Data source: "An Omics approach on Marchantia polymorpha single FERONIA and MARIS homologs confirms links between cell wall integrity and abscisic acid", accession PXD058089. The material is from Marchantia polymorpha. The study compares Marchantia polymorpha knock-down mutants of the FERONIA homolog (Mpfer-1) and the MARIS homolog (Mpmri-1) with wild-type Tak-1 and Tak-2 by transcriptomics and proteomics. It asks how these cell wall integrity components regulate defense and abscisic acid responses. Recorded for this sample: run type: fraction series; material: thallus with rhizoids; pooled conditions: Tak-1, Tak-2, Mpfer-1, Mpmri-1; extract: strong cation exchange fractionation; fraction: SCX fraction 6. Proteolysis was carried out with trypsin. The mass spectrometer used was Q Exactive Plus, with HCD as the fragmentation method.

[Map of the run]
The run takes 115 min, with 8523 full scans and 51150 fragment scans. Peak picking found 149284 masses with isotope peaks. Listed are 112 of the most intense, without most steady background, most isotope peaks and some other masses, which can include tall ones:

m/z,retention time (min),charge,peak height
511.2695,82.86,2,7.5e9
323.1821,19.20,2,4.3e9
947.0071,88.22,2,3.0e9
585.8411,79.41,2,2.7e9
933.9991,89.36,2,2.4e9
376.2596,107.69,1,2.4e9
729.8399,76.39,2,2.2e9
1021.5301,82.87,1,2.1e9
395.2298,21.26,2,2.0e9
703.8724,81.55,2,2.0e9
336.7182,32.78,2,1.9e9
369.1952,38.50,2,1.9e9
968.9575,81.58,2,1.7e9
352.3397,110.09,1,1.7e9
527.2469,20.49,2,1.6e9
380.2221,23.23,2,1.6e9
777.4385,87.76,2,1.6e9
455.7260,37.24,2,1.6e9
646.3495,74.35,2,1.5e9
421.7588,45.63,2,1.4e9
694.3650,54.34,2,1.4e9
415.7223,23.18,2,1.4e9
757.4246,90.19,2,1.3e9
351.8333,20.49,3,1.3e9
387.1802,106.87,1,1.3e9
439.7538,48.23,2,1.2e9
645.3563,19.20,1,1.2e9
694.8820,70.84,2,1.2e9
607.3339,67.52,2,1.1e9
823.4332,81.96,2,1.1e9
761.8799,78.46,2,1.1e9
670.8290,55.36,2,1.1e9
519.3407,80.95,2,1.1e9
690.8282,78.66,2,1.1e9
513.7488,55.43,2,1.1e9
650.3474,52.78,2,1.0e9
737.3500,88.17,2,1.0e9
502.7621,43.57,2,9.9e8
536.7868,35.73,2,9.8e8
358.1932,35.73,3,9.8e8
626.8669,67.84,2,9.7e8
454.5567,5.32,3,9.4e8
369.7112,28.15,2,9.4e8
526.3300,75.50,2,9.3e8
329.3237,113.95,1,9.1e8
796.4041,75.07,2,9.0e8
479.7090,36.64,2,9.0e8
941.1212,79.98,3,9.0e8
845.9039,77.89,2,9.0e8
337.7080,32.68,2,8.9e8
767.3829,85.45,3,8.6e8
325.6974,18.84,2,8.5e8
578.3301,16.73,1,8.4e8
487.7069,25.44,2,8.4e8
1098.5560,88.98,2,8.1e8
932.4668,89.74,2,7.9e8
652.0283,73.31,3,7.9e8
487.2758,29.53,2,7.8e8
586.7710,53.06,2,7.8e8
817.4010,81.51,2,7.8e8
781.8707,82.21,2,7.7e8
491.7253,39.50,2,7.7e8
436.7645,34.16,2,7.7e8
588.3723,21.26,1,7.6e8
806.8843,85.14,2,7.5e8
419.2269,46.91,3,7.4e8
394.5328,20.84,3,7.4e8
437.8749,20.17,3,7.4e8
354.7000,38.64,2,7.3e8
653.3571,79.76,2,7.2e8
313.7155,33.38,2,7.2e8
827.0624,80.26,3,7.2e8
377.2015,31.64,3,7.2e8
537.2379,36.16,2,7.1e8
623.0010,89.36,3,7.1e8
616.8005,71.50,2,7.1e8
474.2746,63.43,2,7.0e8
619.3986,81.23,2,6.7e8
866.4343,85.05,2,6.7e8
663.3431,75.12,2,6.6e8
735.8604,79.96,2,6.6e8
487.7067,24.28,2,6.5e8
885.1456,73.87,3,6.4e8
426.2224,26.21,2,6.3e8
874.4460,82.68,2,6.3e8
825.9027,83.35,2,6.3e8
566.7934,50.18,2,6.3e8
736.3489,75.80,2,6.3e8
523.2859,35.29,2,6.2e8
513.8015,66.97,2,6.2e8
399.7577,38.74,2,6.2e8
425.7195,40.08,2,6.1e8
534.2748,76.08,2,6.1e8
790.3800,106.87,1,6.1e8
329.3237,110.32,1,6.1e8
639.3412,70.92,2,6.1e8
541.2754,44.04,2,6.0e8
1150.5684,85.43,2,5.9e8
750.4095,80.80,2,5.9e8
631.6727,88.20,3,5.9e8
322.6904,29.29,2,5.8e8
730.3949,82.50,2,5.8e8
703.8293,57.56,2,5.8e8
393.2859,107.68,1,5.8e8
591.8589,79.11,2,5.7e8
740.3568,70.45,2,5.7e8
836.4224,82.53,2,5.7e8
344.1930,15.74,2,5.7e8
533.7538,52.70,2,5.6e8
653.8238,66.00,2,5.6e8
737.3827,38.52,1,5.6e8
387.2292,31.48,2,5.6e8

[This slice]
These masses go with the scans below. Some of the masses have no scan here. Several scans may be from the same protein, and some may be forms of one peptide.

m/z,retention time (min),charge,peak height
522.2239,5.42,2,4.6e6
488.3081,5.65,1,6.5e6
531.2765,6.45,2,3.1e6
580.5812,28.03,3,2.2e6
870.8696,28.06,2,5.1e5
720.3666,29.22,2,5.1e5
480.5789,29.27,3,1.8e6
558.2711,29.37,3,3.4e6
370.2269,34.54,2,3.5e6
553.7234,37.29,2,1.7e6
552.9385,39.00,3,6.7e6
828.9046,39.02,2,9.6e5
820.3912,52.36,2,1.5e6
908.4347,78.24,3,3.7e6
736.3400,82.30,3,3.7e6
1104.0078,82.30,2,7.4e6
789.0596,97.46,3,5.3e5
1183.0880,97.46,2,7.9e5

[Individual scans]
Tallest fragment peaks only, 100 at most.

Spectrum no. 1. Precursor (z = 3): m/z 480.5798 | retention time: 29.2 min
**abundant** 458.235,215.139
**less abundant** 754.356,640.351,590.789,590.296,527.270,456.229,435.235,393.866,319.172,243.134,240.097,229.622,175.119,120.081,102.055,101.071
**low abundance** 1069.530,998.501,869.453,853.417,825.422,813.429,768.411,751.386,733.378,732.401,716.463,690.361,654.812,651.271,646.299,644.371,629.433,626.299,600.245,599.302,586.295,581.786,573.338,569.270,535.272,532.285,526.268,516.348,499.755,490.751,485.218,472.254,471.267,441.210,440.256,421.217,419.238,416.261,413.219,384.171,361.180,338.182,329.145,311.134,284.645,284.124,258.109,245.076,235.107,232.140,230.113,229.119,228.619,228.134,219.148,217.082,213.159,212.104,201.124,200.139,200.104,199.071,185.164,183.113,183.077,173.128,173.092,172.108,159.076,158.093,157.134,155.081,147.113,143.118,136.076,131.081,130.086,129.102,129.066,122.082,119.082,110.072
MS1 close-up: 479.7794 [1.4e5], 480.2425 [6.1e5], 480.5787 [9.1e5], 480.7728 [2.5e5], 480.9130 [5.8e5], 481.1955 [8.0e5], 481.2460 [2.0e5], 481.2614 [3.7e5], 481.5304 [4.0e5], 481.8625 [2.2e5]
Ions assigned: 175.119: y1 +R; 232.140: y2 +G; 319.172: y3 +S; 456.229: y4 +H; 228.619: y4²⁺; 527.270: y5 +A; 640.351: y6 +L; 768.411: y7 +Q; 869.453: y8 +T; 435.235: y8²⁺; 998.501: y9 +E; 499.755: y9²⁺; 1069.530: y10 +A; 535.272: y10²⁺; 599.302: y11²⁺ +Q; 243.134: b2 +LE; 158.093: y1-NH3; 751.386: y7-NH3; 490.751: y9-H2O²⁺; 526.268: y10-H2O²⁺; 590.296: y11-H2O²⁺; 590.789: y11-NH3²⁺; 654.812: y12-H2O²⁺; 215.139: a2; 311.134: internal EQA-H2O; 329.145: internal EQA; 101.071: immonium Q; 102.055: immonium E; 110.072: immonium H
First choice: LEQAETQLAHSGR (99%)

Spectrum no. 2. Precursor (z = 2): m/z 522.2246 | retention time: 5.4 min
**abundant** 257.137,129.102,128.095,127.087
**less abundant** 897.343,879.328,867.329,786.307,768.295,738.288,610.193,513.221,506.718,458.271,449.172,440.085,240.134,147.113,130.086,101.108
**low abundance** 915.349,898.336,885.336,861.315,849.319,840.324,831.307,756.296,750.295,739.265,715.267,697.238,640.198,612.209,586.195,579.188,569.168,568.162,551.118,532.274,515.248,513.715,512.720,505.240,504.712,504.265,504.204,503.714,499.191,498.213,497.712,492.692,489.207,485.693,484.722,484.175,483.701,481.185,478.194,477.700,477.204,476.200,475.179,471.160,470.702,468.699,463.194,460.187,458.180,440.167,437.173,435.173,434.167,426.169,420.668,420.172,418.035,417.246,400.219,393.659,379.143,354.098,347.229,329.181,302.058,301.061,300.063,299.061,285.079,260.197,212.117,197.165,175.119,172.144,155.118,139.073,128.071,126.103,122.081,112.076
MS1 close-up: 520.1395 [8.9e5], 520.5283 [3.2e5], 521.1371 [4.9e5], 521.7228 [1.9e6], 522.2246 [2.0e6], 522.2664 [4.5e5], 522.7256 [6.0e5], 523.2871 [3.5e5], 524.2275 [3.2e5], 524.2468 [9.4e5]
Ions assigned: none made
First choice: none found

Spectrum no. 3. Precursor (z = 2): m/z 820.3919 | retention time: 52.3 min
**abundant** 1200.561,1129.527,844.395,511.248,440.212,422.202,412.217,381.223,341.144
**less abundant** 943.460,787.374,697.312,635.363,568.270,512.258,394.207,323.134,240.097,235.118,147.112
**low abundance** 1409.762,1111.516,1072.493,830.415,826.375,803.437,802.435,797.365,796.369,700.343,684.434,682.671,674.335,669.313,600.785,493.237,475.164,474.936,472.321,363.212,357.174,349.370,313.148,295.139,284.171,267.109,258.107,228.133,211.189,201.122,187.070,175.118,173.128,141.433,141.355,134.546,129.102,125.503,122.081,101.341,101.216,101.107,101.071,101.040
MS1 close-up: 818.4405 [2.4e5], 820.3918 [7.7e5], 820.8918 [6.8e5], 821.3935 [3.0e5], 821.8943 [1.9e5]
Ions assigned: 147.112: y1 +K; 284.171: y2 +H; 381.223: y3 +P; 512.258: y4 +M; 700.343: y6 +ST; 787.374: y7 +S; 844.395: y8 +G; 943.460: y9 +V; 1129.527: y11 +GE; 1200.561: y12 +A; 600.785: y12²⁺; 240.097: b2 +[-17.0265]-QQ; 341.144: b3 +T; 440.212: b4 +V; 511.248: b5 +A; 568.270: b6 +G; 697.312: b7 +E; 129.102: y1-H2O; 363.212: y3-H2O; 1111.516: y11-H2O; 323.134: b3-H2O; 422.202: b4-H2O; 493.237: b5-H2O; 313.148: a3; 412.217: a4; 669.313: a7; 173.128: internal TV-CO; 187.070: internal GE; 201.122: internal TV; 228.133: internal VAG; 235.118: internal PH; 258.107: internal AGE; 357.174: internal VAGE; 101.071: immonium Q; 101.107: immonium K
First choice: [-17.0265]-QQTVAGEVGSSTMPHK (99%)

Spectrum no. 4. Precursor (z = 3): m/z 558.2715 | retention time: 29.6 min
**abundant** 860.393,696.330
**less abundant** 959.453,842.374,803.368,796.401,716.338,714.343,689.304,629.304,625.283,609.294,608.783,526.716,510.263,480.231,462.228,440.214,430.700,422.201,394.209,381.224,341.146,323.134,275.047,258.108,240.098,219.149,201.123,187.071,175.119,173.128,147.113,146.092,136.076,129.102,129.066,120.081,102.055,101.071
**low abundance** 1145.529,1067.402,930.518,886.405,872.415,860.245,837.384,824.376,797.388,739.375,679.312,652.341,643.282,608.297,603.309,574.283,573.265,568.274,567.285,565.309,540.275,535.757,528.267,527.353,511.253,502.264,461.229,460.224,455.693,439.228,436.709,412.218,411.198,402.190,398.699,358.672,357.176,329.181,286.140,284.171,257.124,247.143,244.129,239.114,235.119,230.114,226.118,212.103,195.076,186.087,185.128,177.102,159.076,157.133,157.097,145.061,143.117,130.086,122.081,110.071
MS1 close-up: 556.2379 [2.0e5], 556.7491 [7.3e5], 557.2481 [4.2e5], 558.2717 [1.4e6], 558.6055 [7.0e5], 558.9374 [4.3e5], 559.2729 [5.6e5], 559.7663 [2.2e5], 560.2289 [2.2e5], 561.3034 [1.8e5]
Compared with scan 3, this peptide measures about 33.02 Da heavier. The peaks in common include that scan's y1, y2 and y3.
Ions assigned: 147.113: y1 +K; 284.171: y2 +H; 381.224: y3 +P; 528.267: y4 +M[+15.9949]; 629.304: y5 +T; 716.338: y6 +S; 358.672: y6²⁺; 803.368: y7 +S; 402.190: y7²⁺; 860.393: y8 +G; 430.700: y8²⁺; 959.453: y9 +V; 480.231: y9²⁺; 573.265: y11²⁺ +GE; 608.783: y12²⁺ +A; 257.124: b2 +QQ; 714.343: b7; 1145.529: b12; 129.102: y1-H2O; 130.086: y1-NH3; 565.309: y5-CH4SO; 652.341: y6-CH4SO; 739.375: y7-CH4SO; 842.374: y8-H2O; 398.699: y8-CH4SO²⁺; 535.757: y10-H2O²⁺; 239.114: b2-H2O; 240.098: b2-NH3; 341.146: b3-NH3; 439.228: b4-H2O; 440.214: b4-NH3; 510.263: b5-H2O; 511.253: b5-NH3; 567.285: b6-H2O; 568.274: b6-NH3; 696.330: b7-H2O; 101.071: a1; 129.066: internal AG; 145.061: internal GS; 157.097: internal VG; 159.076: internal GE-CO; 173.128: internal TV-CO; 187.071: internal GE; 201.123: internal TV; 212.103: internal QT-H2O; 226.118: internal VGS-H2O; 230.114: internal QT; 235.119: internal PH; 244.129: internal VGS; 258.108: internal AGE; 286.140: internal GEV; 329.181: internal QTV; 357.176: internal VAGE; 102.055: immonium E; 110.071: immonium H
First choice: QQTVAGEVGSSTM[+15.9949]PHK (99%)

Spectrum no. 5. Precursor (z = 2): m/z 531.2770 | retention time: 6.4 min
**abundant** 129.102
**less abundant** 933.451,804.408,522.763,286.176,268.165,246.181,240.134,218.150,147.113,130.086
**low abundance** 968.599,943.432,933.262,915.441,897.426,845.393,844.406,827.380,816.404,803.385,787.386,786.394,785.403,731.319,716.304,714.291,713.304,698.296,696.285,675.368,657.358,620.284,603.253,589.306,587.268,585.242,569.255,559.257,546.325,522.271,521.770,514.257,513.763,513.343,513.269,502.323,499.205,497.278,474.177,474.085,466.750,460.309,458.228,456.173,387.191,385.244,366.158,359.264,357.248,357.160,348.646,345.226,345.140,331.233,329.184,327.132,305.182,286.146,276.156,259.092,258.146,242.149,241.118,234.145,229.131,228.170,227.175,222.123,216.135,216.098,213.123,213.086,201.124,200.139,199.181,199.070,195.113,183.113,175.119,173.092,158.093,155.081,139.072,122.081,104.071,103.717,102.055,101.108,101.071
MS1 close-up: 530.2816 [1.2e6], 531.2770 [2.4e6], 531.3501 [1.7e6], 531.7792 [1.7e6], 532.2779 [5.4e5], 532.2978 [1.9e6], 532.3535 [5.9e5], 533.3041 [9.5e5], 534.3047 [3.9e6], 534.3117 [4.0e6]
Ions assigned: 147.113: y1 +K; 218.150: y2 +A; 331.233: y3 +L; 546.325: y5 +SQ; 675.368: y6 +E; 804.408: y7 +E; 933.451: y8 +E; 258.146: b2 +KE; 387.191: b3 +E; 603.253: b5 +ES; 731.319: b6 +Q; 366.158: b6²⁺; 844.406: b7 +L; 915.441: b8 +A; 458.228: b8²⁺; 129.102: y1-H2O; 130.086: y1-NH3; 200.139: y2-H2O; 201.124: y2-NH3; 657.358: y6-H2O; 329.184: y6-H2O²⁺; 786.394: y7-H2O; 787.386: y7-NH3; 240.134: b2-H2O; 241.118: b2-NH3; 499.205: b4-NH3; 713.304: b6-H2O; 714.291: b6-NH3; 357.160: b6-H2O²⁺; 827.380: b7-NH3; 897.426: b8-H2O; 101.108: a1; 816.404: a7; 522.271: p-H2O²⁺; 522.763: p-NH3²⁺; 216.098: internal SQ; 242.149: internal QL; 259.092: internal EE; 327.132: internal ESQ-H2O; 345.140: internal ESQ; 101.071: immonium Q; 102.055: immonium E
First choice: KEEESQLAK (99%)

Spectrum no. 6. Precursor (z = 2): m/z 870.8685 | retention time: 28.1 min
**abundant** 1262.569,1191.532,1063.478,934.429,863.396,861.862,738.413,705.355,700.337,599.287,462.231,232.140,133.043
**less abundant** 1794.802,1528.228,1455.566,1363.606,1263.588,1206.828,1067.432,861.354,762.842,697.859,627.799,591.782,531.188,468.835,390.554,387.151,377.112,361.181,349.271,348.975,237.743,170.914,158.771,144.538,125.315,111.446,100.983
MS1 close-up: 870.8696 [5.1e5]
Ions assigned: 232.140: y2 +GR; 361.181: y3 +E; 462.231: y4 +T; 599.287: y5 +H; 700.337: y6 +T; 863.396: y7 +Y; 934.429: y8 +A; 1063.478: y9 +E; 1191.532: y10 +Q; 1262.569: y11 +A; 1363.606: y12 +T; 377.112: b3 +SEC[+57.0215]; 531.188: b5-H2O; 861.354: p-H2O²⁺; 861.862: p-NH3²⁺; 133.043: immonium C(cam)
First choice: SEC[+57.0215]TAQEAYTHTEGR selected as M+1 (99%)

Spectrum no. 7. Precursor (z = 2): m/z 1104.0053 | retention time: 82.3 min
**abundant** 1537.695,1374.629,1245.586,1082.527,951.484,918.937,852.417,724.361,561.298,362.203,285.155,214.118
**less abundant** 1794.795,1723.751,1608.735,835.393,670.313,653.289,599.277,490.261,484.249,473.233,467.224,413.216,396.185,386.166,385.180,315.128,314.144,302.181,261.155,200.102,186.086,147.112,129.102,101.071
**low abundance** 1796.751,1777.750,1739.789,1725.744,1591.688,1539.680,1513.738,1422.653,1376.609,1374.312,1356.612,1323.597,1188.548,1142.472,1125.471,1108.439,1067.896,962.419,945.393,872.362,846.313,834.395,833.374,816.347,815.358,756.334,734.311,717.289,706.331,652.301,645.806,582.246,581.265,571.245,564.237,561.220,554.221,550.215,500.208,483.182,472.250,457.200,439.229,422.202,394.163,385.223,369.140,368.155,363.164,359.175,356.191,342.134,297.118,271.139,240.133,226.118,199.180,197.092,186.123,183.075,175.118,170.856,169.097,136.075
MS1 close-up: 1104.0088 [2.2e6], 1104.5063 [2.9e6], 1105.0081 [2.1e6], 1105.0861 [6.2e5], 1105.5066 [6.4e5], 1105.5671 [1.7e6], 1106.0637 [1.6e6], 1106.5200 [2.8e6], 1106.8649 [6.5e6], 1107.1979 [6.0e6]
Ions assigned: 147.112: y1 +K; 261.155: y2 +N; 362.203: y3 +T; 490.261: y4 +Q; 561.298: y5 +A; 724.361: y6 +Y; 852.417: y7 +Q; 951.484: y8 +V; 1082.527: y9 +M; 1245.586: y10 +Y; 1374.629: y11 +E; 1537.695: y12 +Y; 1608.735: y13 +A; 1723.751: y14 +D; 1794.795: y15 +A; 214.118: b2 +VN; 285.155: b3 +A; 413.216: b4 +Q; 484.249: b5 +A; 599.277: b6 +D; 670.313: b7 +A; 833.374: b8 +Y; 962.419: b9 +E; 1125.471: b10 +Y; 129.102: y1-H2O; 472.250: y4-H2O; 473.233: y4-NH3; 835.393: y7-NH3; 1356.612: y11-H2O; 197.092: b2-NH3; 396.185: b4-NH3; 467.224: b5-NH3; 581.265: b6-H2O; 582.246: b6-NH3; 652.301: b7-H2O; 653.289: b7-NH3; 815.358: b8-H2O; 816.347: b8-NH3; 945.393: b9-NH3; 186.123: a2; 186.086: internal NA; 200.102: internal AQ; 271.139: internal AQA; 314.144: internal NAQ; 315.128: internal QAD; 359.175: internal MVQ; 363.164: internal QYA; 385.180: internal NAQA; 386.166: internal AQAD; 101.071: immonium Q; 136.075: immonium Y
First choice: VNAQADAYEYMVQYAQTNK (99%)

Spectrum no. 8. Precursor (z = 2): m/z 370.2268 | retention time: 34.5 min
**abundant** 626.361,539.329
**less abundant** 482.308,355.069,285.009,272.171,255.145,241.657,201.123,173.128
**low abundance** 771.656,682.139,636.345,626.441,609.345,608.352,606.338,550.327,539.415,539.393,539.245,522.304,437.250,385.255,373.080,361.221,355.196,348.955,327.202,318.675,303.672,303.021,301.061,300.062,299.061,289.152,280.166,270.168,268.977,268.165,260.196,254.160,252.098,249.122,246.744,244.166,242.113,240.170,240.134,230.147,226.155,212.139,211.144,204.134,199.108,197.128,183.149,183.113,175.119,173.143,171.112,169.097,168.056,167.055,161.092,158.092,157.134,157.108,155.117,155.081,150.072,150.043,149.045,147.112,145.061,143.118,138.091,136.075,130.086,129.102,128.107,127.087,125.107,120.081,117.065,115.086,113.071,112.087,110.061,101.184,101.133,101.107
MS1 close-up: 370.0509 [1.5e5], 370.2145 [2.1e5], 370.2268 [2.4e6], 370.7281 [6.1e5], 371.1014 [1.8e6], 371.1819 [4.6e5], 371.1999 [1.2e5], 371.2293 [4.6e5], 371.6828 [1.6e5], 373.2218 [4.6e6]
Ions assigned: 175.119: y1 +R; 272.171: y2 +P; 385.255: y3 +I; 482.308: y4 +P; 241.657: y4²⁺; 539.329: y5 +G; 270.168: y5²⁺; 626.361: y6 +S; 201.123: b2 +LS; 355.196: b4 +GP; 157.108: y1-H2O; 158.092: y1-NH3; 254.160: y2-H2O; 255.145: y2-NH3; 522.304: y5-NH3; 608.352: y6-H2O; 183.113: b2-H2O; 240.134: b3-H2O; 173.128: a2; 230.147: a3; 327.202: a4; 361.221: p-H2O²⁺; 117.065: internal SG-CO; 127.087: internal GP-CO; 145.061: internal SG; 155.081: internal GP; 183.149: internal PI-CO; 211.144: internal PI; 242.113: internal SGP; 268.165: internal GPI; 112.087: immonium R-NH3
First choice: LSGPIPR (90%); else LSGPLPR (5%)

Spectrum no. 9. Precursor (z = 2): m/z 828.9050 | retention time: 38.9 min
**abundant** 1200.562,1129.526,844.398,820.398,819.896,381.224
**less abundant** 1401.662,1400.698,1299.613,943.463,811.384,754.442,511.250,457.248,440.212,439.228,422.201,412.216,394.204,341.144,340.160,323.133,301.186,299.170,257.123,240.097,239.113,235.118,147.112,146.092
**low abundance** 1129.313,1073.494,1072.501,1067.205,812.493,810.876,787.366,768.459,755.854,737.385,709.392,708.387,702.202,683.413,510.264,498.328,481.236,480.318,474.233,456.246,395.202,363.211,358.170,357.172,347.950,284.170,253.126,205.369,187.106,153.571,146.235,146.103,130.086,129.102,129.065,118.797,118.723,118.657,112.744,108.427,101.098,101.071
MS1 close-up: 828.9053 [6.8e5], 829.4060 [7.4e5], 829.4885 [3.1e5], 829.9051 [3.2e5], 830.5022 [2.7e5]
Against scan 4, this peptide measures about 16.00 Da lighter. Recurring here: scan 4's b2, y1, y2 and y3. Moved by the same mass: scan 4's y7 to 787.366, y8 to 844.398, y9 to 943.463.
Ions assigned: 147.112: y1 +K; 284.170: y2 +H; 381.224: y3 +P; 787.366: y7; 844.398: y8 +G; 943.463: y9 +V; 1072.501: y10 +E; 1129.526: y11 +G; 1200.562: y12 +A; 1299.613: y13 +V; 257.123: b2 +QQ; 358.170: b3 +T; 755.854: b15²⁺; 129.102: y1-H2O; 130.086: y1-NH3; 363.211: y3-H2O; 239.113: b2-H2O; 240.097: b2-NH3; 340.160: b3-H2O; 341.144: b3-NH3; 439.228: b4-H2O; 440.212: b4-NH3; 510.264: b5-H2O; 511.250: b5-NH3; 101.071: a1; 819.896: p-H2O²⁺; 820.398: p-NH3²⁺; 129.065: internal AG; 235.118: internal PH
First choice: QQTVAGEVGSSTMPHK (99%)

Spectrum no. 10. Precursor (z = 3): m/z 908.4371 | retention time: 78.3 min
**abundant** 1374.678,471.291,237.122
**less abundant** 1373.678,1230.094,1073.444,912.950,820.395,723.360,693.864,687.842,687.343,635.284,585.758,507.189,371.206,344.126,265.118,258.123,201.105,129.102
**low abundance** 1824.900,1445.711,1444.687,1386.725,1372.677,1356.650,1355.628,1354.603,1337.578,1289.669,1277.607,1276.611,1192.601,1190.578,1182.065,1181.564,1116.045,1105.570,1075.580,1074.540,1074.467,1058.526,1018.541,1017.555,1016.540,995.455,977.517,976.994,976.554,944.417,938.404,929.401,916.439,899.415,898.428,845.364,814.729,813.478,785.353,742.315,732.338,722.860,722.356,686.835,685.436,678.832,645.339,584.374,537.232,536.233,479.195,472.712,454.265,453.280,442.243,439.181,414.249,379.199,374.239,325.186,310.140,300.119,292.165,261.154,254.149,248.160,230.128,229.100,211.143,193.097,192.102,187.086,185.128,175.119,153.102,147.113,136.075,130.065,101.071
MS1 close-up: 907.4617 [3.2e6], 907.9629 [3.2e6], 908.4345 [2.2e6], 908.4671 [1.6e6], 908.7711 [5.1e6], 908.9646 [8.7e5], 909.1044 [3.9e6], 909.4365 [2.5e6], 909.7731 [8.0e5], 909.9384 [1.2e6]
Ions assigned: 147.113: y1 +K; 261.154: y2 +N; 374.239: y3 +L; 471.291: y4 +P; 584.374: y5 +I; 813.478: y7 +QT; 976.554: y8 +Y; 1105.570: y9 +E; 1192.601: y10 +S; 1289.669: y11 +P; 645.339: y11²⁺; 1386.725: y12 +P; 693.864: y12²⁺; 1824.900: y16; 912.950: y16²⁺; 976.994: y17²⁺ +K; 1058.526: y18²⁺ +Y; 1116.045: y19²⁺ +D; 1181.564: y20²⁺ +M; 1230.094: y21²⁺ +P; 820.395: y21³⁺; 265.118: b2 +TY; 1337.578: b11; 129.102: y1-H2O; 453.280: y4-H2O; 454.265: y4-NH3; 237.122: a2; 310.140: internal PPD; 325.186: internal PLN; 344.126: internal PMD; 439.181: internal PPDE; 507.189: internal YPMD; 536.233: internal PPDEP; 635.284: internal PMDYK; 732.338: internal PMDYKP; 101.071: immonium Q; 136.075: immonium Y; 1182.065: y20²⁺ iso1
First choice: TYPMDYKPPDEPPSEYQTIPLNK (99%)
Probable co-eluting peptide: AWLAPSDGPPQTTIMTK (2+, m/z 907.46): 248.160: y2; 258.123: b2; 371.206: b3; 379.199: y3; 442.243: b4; 1016.540: y9; 1372.677: y13

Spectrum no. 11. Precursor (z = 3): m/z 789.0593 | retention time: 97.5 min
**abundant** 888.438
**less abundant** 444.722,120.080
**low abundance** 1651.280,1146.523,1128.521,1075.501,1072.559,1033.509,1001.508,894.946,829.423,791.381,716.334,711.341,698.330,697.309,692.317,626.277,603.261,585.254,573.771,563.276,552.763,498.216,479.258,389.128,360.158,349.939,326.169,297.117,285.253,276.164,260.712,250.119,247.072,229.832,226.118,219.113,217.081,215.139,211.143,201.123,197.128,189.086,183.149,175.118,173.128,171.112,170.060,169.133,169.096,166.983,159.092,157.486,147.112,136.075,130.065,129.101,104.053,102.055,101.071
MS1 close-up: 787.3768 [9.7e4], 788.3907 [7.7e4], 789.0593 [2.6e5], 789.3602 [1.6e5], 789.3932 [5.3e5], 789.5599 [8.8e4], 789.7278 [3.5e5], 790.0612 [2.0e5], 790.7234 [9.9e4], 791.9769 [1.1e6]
Ions assigned: 175.118: y1 +R; 276.164: y2 +T; 563.276: y5 +GTE; 692.317: y6 +E; 791.381: y7 +V; 888.438: y8 +P; 444.722: y8²⁺; 1001.508: y9 +L; 1072.559: y10 +A; 217.081: b2 +TD; 389.128: b4 +GD; 603.261: b6 +TI; 716.334: b7 +I; 829.423: b8 +I; 1075.501: b10 +MD; 1146.523: b11 +A; 585.254: b6-H2O; 698.330: b7-H2O; 1128.521: b11-H2O; 189.086: a2; 169.133: internal PV-CO; 183.149: internal LP-CO; 197.128: internal PV; 211.143: internal LP; 215.139: internal TI; 219.113: internal AF; 247.072: internal MD; 326.169: internal PVE; 360.158: internal IMD; 102.055: immonium E; 104.053: immonium M; 120.080: immonium F
First choice: TDGDTIIIMDAFALPVEGTETR (99%)

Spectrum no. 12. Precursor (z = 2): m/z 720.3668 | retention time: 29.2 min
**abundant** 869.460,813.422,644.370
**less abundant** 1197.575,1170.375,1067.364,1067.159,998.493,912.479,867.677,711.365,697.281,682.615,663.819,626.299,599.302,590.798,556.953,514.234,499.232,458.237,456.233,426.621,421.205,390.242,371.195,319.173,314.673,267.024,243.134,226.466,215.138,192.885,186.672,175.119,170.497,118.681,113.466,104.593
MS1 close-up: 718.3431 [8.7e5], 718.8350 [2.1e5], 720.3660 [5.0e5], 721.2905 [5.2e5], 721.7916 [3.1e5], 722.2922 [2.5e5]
Same neutral mass as scan 1, at another charge and at about the same time. Recurring here: that scan's b2, y1, y3, y4, y8, y9 and y11²⁺.
Ions assigned: 175.119: y1 +R; 319.173: y3 +SG; 456.233: y4 +H; 869.460: y8; 998.493: y9 +E; 1197.575: y11 +QA; 599.302: y11²⁺; 663.819: y12²⁺ +E; 243.134: b2 +LE; 371.195: b3 +Q; 590.798: y11-NH3²⁺; 215.138: a2; 711.365: p-H2O²⁺
First choice: LEQAETQLAHSGR (99%)

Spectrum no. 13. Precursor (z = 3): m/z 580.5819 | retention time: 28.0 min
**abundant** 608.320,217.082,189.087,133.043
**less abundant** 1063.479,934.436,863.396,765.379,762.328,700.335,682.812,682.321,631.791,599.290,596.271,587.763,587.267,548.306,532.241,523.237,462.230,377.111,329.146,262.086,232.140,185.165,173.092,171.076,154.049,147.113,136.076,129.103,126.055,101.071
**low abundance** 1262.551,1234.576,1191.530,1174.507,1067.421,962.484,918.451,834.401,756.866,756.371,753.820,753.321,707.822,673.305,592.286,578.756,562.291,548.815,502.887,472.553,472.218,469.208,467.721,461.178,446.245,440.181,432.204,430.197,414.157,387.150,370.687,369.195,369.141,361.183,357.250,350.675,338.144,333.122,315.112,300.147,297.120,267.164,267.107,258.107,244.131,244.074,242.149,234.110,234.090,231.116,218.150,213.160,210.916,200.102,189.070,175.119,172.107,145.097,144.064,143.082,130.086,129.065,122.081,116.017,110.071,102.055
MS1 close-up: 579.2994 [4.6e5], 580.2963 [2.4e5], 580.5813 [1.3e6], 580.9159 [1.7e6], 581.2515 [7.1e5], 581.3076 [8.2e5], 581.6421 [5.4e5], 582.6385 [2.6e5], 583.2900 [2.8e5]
Ions assigned: 175.119: y1 +R; 232.140: y2 +G; 361.183: y3 +E; 462.230: y4 +T; 599.290: y5 +H; 300.147: y5²⁺; 700.335: y6 +T; 350.675: y6²⁺; 863.396: y7 +Y; 432.204: y7²⁺; 934.436: y8 +A; 467.721: y8²⁺; 1063.479: y9 +E; 532.241: y9²⁺; 1191.530: y10 +Q; 596.271: y10²⁺; 631.791: y11²⁺ +A; 682.321: y12²⁺ +T; 762.328: y13²⁺ +C[+57.0215]; 217.082: b2 +SE; 377.111: b3 +C[+57.0215]; 523.237: y9-H2O²⁺; 1174.507: y10-NH3; 587.267: y10-H2O²⁺; 587.763: y10-NH3²⁺; 673.305: y12-H2O²⁺; 753.321: y13-H2O²⁺; 753.820: y13-NH3²⁺; 189.087: a2; 145.097: internal TA-CO; 172.107: internal AQ-CO; 173.092: internal TA; 200.102: internal AQ; 234.090: internal C[+57.0215]T-CO; 244.074: internal C[+57.0215]T-H2O; 258.107: internal QE; 262.086: internal C[+57.0215]T; 315.112: internal C[+57.0215]TA-H2O; 329.146: internal AQE; 333.122: internal C[+57.0215]TA; 461.178: internal C[+57.0215]TAQ; 101.071: immonium Q; 102.055: immonium E; 110.071: immonium H; 133.043: immonium C(cam); 136.076: immonium Y
First choice: SEC[+57.0215]TAQEAYTHTEGR (99%)

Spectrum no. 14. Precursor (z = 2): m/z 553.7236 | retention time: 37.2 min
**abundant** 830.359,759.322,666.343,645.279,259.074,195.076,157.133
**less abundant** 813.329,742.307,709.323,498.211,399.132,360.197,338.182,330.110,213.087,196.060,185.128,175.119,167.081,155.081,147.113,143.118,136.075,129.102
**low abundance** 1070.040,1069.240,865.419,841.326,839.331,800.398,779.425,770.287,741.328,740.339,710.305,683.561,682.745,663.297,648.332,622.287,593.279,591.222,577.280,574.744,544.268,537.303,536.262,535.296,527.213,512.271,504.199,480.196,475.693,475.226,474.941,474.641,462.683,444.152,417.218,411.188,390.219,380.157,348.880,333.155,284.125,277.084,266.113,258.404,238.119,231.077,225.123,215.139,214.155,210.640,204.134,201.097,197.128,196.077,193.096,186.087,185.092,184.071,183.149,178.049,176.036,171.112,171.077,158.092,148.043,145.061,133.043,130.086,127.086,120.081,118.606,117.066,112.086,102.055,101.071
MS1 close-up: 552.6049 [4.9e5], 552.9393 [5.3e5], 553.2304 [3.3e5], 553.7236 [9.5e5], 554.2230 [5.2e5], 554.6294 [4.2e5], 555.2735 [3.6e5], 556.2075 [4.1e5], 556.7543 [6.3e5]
Ions assigned: 175.119: y1 +R; 338.182: y2 +Y; 498.211: y3 +C[+57.0215]; 645.279: y4 +F; 759.322: y5 +N; 830.359: y6 +A; 277.084: b2 +EM[+15.9949]; 158.092: y1-NH3; 813.329: y6-NH3; 213.087: b2-CH4SO; 259.074: b2-H2O; 284.125: b3-CH4SO; 330.110: b3-H2O; 444.152: b4-H2O; 591.222: b5-H2O; 102.055: a1; 333.155: internal ANF; 112.086: immonium R-NH3; 120.081: immonium F; 133.043: immonium C(cam); 136.075: immonium Y
First choice: EM[+15.9949]ANFC[+57.0215]YR (99%)

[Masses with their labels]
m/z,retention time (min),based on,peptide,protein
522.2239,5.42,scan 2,no label,-
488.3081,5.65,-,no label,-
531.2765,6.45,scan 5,KEEESQLAK,MPN domain-containing protein (A0A176W5B3)
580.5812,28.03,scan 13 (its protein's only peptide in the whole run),SEC[+57.0215]TAQEAYTHTEGR,Malic enzyme (A0A176W8J8) (rests on one peptide)
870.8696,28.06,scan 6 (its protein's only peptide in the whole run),SEC[+57.0215]TAQEAYTHTEGR selected as M+1,Malic enzyme (A0A176W8J8) (rests on one peptide)
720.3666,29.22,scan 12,LEQAETQLAHSGR,MPN domain-containing protein (A0A176W5B3)
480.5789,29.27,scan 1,LEQAETQLAHSGR,MPN domain-containing protein (A0A176W5B3)
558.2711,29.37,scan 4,QQTVAGEVGSSTM[+15.9949]PHK,Adenylosuccinate lyase (A0A176VV32)
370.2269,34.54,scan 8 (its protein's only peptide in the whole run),LSGPIPR,Leucine-rich repeat-containing N-terminal plant-type domain-containing protein (A0A176W9X6) (rests on one peptide)
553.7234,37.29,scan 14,EM[+15.9949]ANFC[+57.0215]YR,Adenylosuccinate lyase (A0A176VV32)
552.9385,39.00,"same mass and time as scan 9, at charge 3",QQTVAGEVGSSTMPHK,Adenylosuccinate lyase (A0A176VV32)
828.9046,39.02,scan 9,QQTVAGEVGSSTMPHK,Adenylosuccinate lyase (A0A176VV32)
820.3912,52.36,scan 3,[-17.0265]-QQTVAGEVGSSTMPHK,Adenylosuccinate lyase (A0A176VV32)
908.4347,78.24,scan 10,TYPMDYKPPDEPPSEYQTIPLNK,MPN domain-containing protein (A0A176W5B3)
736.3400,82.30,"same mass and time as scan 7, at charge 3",VNAQADAYEYMVQYAQTNK,MPN domain-containing protein (A0A176W5B3)
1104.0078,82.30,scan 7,VNAQADAYEYMVQYAQTNK,MPN domain-containing protein (A0A176W5B3)
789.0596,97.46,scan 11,TDGDTIIIMDAFALPVEGTETR,MPN domain-containing protein (A0A176W5B3)
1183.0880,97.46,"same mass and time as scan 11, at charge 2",TDGDTIIIMDAFALPVEGTETR,MPN domain-containing protein (A0A176W5B3)

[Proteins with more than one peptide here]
- Scans 1, 5, 7, 10, 11 and 12: 5 peptides of MPN domain-containing protein (AXG93_2515s1370, A0A176W5B3). These scans cover residues 92-132, 213-235, 298-310 and 322-330 of its 381 residues.
- Scans 3, 4, 9 and 14: 2 peptides of Adenylosuccinate lyase (AXG93_2752s1670, A0A176VV32). These scans cover residues 278-285 and 381-396 of its 551 residues.